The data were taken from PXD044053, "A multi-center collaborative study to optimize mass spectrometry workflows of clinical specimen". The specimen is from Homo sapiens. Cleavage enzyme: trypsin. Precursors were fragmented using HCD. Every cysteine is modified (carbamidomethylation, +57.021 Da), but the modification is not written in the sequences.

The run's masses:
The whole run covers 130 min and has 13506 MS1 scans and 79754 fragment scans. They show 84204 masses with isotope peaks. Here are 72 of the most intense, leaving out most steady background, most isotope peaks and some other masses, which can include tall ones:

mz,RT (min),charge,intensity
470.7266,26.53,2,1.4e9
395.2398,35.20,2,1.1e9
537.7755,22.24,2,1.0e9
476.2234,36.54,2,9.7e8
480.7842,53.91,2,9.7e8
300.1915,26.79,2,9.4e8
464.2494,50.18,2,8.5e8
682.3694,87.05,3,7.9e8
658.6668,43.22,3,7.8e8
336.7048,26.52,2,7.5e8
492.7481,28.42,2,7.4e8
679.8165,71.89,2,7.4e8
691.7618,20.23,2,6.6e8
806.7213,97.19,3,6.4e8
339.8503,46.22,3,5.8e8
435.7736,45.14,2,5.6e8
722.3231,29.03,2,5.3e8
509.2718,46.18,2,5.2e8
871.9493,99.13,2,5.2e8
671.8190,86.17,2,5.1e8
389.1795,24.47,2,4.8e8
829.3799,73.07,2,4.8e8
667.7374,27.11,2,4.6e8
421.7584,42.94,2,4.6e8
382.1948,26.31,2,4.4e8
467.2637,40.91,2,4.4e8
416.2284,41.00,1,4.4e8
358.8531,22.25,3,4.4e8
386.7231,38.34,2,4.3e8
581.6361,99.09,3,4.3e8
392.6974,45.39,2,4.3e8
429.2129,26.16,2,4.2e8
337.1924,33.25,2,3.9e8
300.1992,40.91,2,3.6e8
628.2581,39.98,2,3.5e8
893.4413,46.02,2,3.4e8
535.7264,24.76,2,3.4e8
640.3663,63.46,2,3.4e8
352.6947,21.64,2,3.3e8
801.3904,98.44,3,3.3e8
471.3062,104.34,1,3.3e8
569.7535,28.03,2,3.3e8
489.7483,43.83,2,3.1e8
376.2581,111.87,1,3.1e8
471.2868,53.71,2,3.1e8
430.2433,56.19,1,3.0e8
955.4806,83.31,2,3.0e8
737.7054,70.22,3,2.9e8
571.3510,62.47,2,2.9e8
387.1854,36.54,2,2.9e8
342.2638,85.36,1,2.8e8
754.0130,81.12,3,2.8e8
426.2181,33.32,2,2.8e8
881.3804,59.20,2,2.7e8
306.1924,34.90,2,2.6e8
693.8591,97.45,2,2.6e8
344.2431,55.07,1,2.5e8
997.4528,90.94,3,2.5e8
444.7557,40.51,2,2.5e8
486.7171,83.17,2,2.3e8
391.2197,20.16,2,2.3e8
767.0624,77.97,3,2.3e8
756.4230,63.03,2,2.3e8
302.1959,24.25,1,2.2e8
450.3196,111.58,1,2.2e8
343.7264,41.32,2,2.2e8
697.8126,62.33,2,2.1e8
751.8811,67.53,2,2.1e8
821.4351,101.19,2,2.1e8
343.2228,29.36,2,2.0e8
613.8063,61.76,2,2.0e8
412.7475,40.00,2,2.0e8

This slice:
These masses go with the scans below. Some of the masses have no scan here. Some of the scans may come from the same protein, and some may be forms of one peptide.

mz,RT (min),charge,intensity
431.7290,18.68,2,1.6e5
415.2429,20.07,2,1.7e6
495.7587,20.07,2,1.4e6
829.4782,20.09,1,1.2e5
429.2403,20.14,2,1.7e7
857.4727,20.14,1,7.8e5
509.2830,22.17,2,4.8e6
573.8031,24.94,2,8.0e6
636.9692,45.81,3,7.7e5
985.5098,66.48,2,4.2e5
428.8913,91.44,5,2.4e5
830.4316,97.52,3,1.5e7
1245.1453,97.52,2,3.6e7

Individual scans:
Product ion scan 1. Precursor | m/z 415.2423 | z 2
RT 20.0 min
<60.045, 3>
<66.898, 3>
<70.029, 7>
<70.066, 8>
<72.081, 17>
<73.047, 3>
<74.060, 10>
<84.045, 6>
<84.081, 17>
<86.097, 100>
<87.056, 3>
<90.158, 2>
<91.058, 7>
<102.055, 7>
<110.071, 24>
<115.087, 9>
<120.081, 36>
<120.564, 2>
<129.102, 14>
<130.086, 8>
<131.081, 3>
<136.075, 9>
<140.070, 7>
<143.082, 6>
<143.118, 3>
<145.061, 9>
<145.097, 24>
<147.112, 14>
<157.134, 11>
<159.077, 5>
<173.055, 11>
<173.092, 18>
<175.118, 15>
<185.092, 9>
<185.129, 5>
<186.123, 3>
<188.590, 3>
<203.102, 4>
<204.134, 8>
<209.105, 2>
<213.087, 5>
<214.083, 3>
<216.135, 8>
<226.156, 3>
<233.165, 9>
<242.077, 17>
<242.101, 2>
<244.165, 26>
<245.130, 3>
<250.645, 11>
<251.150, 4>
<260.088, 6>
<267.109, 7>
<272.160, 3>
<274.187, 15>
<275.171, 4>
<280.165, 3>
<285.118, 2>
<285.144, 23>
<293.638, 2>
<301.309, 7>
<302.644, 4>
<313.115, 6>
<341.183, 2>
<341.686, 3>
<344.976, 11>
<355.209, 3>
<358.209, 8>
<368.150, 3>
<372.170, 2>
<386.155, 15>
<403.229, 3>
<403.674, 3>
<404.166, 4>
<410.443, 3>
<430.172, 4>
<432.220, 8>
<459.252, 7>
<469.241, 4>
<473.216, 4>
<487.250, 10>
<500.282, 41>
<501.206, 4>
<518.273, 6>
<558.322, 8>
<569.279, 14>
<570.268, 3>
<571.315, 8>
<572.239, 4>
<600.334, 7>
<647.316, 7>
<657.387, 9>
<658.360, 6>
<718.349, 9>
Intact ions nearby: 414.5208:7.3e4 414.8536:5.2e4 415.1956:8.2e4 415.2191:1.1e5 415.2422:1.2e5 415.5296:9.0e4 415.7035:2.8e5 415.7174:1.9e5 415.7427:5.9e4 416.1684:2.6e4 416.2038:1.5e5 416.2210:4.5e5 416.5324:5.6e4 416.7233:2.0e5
Matched peaks: {"y1": 147.112, "y2": 244.165, "y3": 358.209, "y4": 459.252, "y5": 558.322, "y6": 657.387, "b2": 173.092, "b3": 272.160, "y1-H2O": 129.102, "y1-NH3": 130.086, "y2-H2O": 226.156, "y3-NH3": 341.183, "a1": 74.060, "a2": 145.097, "imm P": 70.066, "imm V": 72.081, "imm K-NH3": 84.081, "imm N": 87.056}
Shortlist:
- TAVVTNPK (strong, 90%)
From: Transthyretin (TTR, P02766)

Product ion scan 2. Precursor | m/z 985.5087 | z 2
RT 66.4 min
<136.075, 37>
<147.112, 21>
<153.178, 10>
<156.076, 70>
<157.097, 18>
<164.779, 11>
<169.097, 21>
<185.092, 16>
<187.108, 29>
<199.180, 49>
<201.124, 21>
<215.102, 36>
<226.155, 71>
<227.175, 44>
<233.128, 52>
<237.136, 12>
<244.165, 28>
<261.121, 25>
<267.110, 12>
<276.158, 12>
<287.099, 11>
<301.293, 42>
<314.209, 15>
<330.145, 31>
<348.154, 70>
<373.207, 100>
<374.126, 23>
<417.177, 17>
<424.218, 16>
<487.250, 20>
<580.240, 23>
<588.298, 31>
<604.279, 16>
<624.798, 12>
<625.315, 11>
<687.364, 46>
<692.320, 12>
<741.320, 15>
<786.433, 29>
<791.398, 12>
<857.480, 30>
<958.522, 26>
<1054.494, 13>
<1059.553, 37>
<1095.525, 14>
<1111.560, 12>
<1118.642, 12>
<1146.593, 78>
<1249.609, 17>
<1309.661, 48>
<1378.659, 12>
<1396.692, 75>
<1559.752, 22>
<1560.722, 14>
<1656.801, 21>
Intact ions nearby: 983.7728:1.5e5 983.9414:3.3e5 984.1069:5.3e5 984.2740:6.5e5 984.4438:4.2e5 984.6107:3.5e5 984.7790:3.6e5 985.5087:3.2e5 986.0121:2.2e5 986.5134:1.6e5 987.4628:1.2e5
Matched peaks: {"y2": 276.158, "y3": 373.207, "y4": 487.250, "y5": 588.298, "y6": 687.364, "y7": 786.433, "y8": 857.480, "y9": 958.522, "y10": 1059.553, "y11": 1146.593, "y12": 1309.661, "y13": 1396.692, "y14": 1559.752, "y15": 1656.801, "b2": 227.175, "b3": 314.209, "y13-H2O": 1378.659, "b10-H2O": 1095.525, "a2": 199.180, "SP-CO internal": 157.097, "SP internal": 185.092, "LS internal": 201.124, "PK internal": 226.155, "PY-CO internal": 233.128, "PY internal": 261.121, "SPY-H2O internal": 330.145, "SPY internal": 348.154, "imm Y": 136.075}
Shortlist:
- LLSPYSYSTTAVVTNPKE (very strong, 99%)
From: Transthyretin (TTR, P02766)

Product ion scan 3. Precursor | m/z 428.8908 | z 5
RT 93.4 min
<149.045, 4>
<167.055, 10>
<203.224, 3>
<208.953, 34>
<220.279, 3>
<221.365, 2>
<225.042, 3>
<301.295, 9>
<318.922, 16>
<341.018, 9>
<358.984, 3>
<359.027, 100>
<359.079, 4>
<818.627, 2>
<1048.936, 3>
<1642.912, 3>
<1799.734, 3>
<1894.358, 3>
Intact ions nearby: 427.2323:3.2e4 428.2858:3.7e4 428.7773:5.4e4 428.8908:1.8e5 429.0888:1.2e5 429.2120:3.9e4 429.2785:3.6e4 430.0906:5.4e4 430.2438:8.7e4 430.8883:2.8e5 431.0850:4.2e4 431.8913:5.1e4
Matched peaks: no ion series assigned
Shortlist: no reliable match

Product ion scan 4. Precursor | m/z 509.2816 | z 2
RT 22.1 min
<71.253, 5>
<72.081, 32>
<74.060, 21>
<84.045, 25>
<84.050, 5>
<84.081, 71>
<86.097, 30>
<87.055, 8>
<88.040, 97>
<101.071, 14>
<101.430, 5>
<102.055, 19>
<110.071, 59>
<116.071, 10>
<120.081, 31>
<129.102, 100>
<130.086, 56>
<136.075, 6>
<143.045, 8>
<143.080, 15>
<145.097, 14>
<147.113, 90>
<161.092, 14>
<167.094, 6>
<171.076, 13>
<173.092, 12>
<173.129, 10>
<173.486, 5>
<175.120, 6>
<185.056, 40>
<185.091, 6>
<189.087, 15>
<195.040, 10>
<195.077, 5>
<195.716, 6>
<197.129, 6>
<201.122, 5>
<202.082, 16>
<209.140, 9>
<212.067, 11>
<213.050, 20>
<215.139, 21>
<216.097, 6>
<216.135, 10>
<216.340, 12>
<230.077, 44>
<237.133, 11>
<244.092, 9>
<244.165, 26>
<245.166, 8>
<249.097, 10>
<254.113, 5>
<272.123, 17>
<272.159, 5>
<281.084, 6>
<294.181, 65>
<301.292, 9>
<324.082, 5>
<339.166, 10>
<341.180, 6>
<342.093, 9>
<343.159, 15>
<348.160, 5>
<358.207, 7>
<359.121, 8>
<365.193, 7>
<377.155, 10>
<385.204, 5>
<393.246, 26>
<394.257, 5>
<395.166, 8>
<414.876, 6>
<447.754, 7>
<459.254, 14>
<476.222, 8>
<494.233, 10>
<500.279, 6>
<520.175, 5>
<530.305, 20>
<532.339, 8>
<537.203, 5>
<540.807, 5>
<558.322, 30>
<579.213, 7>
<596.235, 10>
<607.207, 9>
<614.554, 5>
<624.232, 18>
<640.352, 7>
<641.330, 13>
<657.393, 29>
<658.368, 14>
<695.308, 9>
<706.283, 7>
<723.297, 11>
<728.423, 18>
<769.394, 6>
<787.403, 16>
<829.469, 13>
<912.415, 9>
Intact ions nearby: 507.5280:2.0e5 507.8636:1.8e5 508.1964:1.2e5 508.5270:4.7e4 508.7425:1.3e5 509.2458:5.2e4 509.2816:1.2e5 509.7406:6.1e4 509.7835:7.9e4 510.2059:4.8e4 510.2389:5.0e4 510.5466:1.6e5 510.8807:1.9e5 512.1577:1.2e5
Relative to scan 1, this peptide measures about 188.08 Da heavier. Shared peaks include scan 1's y1, y2, y3, y4, y5 and y6.
Matched peaks: {"y1": 147.113, "y2": 244.165, "y3": 358.207, "y4": 459.254, "y5": 558.322, "y6": 657.393, "y7": 728.423, "y8": 829.469, "b2": 189.087, "y1-H2O": 129.102, "y1-NH3": 130.086, "y3-NH3": 341.180, "b2-H2O": 171.076, "b3-H2O": 272.123, "b4-H2O": 343.159, "a2": 161.092, "p-H2O++": 500.279, "TAV internal": 272.159, "imm V": 72.081, "imm T": 74.060, "imm K-NH3": 84.081, "imm N": 87.055, "y2 M+1": 245.166}
Shortlist:
- STTAVVTNPK (very strong, 99%)
From: Transthyretin (TTR, P02766)

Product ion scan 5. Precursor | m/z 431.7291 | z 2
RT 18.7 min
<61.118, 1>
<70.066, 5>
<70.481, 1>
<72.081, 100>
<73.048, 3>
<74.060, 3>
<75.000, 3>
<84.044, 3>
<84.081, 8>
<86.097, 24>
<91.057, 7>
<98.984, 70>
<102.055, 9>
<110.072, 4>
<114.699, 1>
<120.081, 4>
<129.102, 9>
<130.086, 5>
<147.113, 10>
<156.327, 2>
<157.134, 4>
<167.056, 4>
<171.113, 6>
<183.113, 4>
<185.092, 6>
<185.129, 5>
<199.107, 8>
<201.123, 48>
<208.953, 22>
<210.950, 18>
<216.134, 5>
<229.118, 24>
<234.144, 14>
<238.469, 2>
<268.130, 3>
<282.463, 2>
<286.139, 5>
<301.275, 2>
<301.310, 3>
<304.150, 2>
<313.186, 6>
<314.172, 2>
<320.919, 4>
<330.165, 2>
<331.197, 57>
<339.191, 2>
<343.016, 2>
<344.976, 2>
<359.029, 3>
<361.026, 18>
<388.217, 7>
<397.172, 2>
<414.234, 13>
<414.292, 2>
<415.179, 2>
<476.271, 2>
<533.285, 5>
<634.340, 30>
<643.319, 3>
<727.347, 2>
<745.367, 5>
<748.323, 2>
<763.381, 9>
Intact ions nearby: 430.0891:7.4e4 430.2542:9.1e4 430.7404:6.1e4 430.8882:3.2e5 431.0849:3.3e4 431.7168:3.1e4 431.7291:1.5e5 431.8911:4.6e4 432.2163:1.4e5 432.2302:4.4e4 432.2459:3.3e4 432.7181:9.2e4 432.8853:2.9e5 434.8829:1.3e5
Matched peaks: {"y1": 147.113, "y2": 234.144, "y3": 331.197, "y6": 634.340, "y7": 763.381, "b2": 229.118, "b3": 330.165, "y1-H2O": 129.102, "y1-NH3": 130.086, "y2-H2O": 216.134, "y3-H2O": 313.186, "y3-NH3": 314.172, "y4-H2O": 414.234, "y7-H2O": 745.367, "a2": 201.123, "TP-CO internal": 171.113, "PS internal": 185.092, "TP internal": 199.107, "TPS-H2O internal": 268.130, "TPS internal": 286.139, "TTT internal": 304.150, "imm P": 70.066, "imm V": 72.081, "imm T": 74.060, "imm E-H2O": 84.044, "imm K-NH3": 84.081, "imm E": 102.055}
Shortlist:
- VETTTPSK (very strong, 99%)
From: Immunoglobulin lambda constant 2 (IGLC2, P0DOY2) (or a close relative)

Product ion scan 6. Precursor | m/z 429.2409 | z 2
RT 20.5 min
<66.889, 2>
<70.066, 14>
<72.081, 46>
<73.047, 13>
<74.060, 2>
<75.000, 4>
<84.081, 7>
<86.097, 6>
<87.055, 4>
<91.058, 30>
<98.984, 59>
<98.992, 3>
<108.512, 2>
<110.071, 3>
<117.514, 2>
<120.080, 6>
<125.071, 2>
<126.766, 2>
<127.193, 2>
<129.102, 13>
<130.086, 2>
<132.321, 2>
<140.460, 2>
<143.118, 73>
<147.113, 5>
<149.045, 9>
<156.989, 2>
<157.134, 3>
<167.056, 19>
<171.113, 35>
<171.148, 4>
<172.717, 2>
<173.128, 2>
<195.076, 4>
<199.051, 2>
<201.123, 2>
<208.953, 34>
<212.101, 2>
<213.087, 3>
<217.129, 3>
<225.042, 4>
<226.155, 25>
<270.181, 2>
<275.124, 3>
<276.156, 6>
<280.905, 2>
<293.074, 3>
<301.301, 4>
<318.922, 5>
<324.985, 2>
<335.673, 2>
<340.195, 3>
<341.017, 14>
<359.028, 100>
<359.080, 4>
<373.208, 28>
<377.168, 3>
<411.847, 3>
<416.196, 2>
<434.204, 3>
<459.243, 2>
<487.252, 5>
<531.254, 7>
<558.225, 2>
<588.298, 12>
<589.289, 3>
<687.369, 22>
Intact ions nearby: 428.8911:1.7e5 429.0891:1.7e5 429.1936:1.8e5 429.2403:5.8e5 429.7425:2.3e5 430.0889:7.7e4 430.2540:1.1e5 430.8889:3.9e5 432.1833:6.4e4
Relative to scan 2, the neutral mass is about 1112.54 Da lighter. The peaks in common include that scan's y2, y3, y4, y5 and y6.
Matched peaks: {"y2": 276.156, "y3": 373.208, "y4": 487.252, "y5": 588.298, "y6": 687.369, "b2": 171.113, "b3": 270.181, "y6-NH3++": 335.673, "a2": 143.118, "NPK internal": 340.195, "imm P": 70.066, "imm V": 72.081, "imm T": 74.060, "imm K-NH3": 84.081, "imm N": 87.055}
Shortlist:
- AVVTNPKE (very strong, 98%)
From: Transthyretin (TTR, P02766)

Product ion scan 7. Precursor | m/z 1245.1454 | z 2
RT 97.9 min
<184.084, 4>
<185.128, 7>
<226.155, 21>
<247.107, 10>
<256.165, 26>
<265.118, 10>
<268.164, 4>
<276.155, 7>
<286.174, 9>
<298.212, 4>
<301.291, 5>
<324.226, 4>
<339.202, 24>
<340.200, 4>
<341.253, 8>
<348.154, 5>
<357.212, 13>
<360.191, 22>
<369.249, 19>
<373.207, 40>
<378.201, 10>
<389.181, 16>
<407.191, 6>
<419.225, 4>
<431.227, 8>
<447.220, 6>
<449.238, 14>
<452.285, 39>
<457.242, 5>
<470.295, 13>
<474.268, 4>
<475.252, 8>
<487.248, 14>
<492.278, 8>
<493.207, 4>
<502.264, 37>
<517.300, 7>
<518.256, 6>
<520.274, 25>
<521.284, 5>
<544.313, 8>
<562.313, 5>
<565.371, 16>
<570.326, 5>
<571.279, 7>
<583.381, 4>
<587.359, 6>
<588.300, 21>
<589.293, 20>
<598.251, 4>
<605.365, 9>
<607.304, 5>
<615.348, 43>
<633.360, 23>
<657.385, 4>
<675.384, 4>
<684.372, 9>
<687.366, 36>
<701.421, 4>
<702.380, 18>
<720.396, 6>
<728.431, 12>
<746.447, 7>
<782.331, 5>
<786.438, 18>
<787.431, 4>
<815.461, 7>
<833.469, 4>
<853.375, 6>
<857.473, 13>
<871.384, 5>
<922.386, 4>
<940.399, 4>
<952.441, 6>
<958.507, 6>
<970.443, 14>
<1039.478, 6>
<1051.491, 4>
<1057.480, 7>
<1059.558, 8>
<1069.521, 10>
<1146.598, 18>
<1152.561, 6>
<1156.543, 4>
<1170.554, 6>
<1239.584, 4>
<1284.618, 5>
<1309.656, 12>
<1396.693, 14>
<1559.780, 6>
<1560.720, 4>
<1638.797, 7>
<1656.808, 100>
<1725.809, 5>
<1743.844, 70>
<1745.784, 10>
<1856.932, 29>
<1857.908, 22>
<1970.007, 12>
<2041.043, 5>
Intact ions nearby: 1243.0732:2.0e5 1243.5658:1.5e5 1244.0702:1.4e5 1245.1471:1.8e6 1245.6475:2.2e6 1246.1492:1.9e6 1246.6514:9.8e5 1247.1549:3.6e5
Compared with scan 2, this peptide measures about 519.27 Da heavier. Recurring here: scan 2's y7, y8, y9, y10, y11, y12, y13 and y15. Shifted by that mass: scan 2's b2 to 746.447 (b7 here), b3 to 833.469 (b8 here).
Matched peaks: {"y2": 276.155, "y3": 373.207, "y4": 487.248, "y5": 588.300, "y6": 687.366, "y7": 786.438, "y8": 857.473, "y9": 958.507, "y10": 1059.558, "y11": 1146.598, "y12": 1309.656, "y13": 1396.693, "y15": 1656.808, "y16": 1743.844, "y17": 1856.932, "y18": 1970.007, "y19": 2041.043, "b2": 265.118, "b3": 378.201, "b4": 449.238, "b5": 520.274, "b6": 633.360, "b7": 746.447, "b8": 833.469, "y5-NH3": 571.279, "y15-H2O": 1638.797, "y16-H2O": 1725.809, "b2-H2O": 247.107, "b3-H2O": 360.191, "b4-H2O": 431.227, "b5-H2O": 502.264, "b6-H2O": 615.348, "b7-H2O": 728.431, "b8-H2O": 815.461, "a5": 492.278, "a6": 605.365, "IA internal": 185.128, "PK internal": 226.155, "IAA internal": 256.165, "TIA-H2O internal": 268.164, "TIA internal": 286.174, "ALL internal": 298.212, "NPK internal": 340.200, "SPY internal": 348.154, "TIAA internal": 357.212, "IAAL internal": 369.249, "PYSYS internal": 598.251}
Shortlist:
- YTIAALLSPYSYSTTAVVTNPKE (very strong, 99%)
From: Transthyretin (TTR, P02766)

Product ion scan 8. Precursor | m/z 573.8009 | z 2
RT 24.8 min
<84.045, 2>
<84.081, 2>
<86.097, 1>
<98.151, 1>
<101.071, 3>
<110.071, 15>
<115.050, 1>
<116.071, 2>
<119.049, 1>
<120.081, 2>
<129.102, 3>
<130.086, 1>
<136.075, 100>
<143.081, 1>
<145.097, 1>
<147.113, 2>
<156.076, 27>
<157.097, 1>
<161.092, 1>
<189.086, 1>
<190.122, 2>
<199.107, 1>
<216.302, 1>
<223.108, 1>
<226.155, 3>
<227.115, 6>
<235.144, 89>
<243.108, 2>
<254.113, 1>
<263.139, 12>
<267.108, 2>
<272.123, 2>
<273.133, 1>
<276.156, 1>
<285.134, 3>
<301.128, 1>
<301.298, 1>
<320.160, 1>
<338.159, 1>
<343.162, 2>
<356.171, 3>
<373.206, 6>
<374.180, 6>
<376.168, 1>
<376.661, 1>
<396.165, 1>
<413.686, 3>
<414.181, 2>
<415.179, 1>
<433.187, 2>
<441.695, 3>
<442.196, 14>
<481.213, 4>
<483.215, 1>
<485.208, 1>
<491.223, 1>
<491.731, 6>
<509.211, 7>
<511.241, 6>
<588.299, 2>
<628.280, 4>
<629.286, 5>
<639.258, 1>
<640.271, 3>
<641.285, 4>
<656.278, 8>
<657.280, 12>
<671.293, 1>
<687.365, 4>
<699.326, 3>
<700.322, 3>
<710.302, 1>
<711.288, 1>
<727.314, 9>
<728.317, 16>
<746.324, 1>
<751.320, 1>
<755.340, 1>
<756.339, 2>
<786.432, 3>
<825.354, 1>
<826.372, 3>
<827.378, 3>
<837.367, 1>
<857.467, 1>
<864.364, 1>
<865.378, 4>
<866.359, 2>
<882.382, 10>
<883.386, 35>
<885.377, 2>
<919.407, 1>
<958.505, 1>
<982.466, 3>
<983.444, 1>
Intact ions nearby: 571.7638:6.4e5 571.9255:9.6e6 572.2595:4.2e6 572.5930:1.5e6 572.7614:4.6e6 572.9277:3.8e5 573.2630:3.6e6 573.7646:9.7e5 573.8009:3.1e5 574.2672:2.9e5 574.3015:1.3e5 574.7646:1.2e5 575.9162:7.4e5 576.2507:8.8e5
Compared with scan 4, this peptide measures about 129.04 Da heavier. Recurring here: scan 4's b2. Moved by the same mass: that scan's y1 to 276.156 (y2 here), y2 to 373.206 (y3 here), y4 to 588.299 (y5 here), y5 to 687.365 (y6 here), y6 to 786.432 (y7 here).
Matched peaks: {"y2": 276.156, "y3": 373.206, "y5": 588.299, "y6": 687.365, "y7": 786.432, "y8": 857.467, "y9": 958.505, "b2": 189.086, "b3-H2O": 272.123, "b4-H2O": 343.162, "a2": 161.092, "imm E-H2O": 84.045, "imm K-NH3": 84.081}
Shortlist:
- STTAVVTNPKE (moderate, 80%)
From: Transthyretin (TTR, P02766), if the peptide is right

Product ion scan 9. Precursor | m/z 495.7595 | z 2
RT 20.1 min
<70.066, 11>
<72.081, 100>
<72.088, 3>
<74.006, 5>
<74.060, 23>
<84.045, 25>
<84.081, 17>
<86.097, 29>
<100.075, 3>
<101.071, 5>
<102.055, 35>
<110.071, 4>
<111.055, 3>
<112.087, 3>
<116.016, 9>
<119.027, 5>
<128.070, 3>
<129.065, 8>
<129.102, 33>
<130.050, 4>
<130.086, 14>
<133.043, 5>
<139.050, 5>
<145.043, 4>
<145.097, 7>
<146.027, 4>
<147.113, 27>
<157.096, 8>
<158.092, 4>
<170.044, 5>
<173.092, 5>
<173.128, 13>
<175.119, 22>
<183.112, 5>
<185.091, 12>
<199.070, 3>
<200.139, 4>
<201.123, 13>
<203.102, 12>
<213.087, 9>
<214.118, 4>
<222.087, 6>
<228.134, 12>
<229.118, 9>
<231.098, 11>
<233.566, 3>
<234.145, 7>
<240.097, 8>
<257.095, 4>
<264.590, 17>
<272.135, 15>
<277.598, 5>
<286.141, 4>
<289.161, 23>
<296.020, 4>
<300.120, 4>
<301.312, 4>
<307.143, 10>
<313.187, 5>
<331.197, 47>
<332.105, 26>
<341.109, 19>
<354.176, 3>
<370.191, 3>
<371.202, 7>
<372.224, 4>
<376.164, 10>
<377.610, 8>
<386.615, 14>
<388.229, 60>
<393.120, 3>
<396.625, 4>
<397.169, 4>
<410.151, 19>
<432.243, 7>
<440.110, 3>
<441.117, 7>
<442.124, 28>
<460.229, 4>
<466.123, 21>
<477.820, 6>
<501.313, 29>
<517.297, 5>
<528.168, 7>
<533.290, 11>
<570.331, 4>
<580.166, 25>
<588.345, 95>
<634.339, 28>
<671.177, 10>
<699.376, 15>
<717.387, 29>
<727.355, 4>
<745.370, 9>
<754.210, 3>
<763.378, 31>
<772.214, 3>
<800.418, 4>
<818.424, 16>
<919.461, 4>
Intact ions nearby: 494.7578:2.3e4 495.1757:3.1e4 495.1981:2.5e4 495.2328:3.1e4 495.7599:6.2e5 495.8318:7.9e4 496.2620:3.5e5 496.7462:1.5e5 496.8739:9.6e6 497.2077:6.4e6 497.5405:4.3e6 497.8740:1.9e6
Compared with scan 5, this peptide measures about 128.06 Da heavier. The peaks in common include scan 5's y1, y2, y3, y6 and y7.
Matched peaks: {"y1": 147.113, "y2": 234.145, "y3": 331.197, "y4": 432.243, "y5": 533.290, "y6": 634.339, "y7": 763.378, "y9": 919.461, "b2": 129.065, "b3": 228.134, "y1-H2O": 129.102, "y1-NH3": 130.086, "y3-H2O": 313.187, "y7-H2O": 745.370, "b2-H2O": 111.055, "a2": 101.071, "a3": 200.139, "GVE internal": 286.141, "imm P": 70.066, "imm V": 72.081, "imm T": 74.060, "imm E-H2O": 84.045, "imm K-NH3": 84.081, "imm E": 102.055}
Shortlist:
- AGVETTTPSK (very strong, 99%)
From: Immunoglobulin lambda constant 2 (IGLC2, P0DOY2) (or a close relative)

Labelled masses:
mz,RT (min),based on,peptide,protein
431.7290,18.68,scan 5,VETTTPSK,IGLC2 (or a close relative)
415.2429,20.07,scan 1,TAVVTNPK,TTR
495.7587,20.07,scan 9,AGVETTTPSK,IGLC2 (or a close relative)
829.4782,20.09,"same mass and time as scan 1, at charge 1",TAVVTNPK,TTR
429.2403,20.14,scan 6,AVVTNPKE,TTR
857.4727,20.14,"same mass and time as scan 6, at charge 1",AVVTNPKE,TTR
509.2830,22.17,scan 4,STTAVVTNPK,TTR
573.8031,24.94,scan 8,STTAVVTNPKE (uncertain),"TTR, if the peptide is right"
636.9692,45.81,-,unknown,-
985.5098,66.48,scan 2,LLSPYSYSTTAVVTNPKE,TTR
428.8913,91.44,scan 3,unknown,-
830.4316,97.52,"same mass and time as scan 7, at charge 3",YTIAALLSPYSYSTTAVVTNPKE,TTR
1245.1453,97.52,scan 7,YTIAALLSPYSYSTTAVVTNPKE,TTR

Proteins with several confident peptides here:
- Scans 1, 2, 4, 6 and 7: 5 peptides of Transthyretin (TTR, P02766). These scans cover residues 125-147 of its 147 residues. Scan 8 may belong here too.
- Scans 5 and 9: 2 peptides of Immunoglobulin lambda constant 2 (IGLC2, P0DOY2). These scans cover residues 51-60 of its 106 residues. Each could also come from a close relative.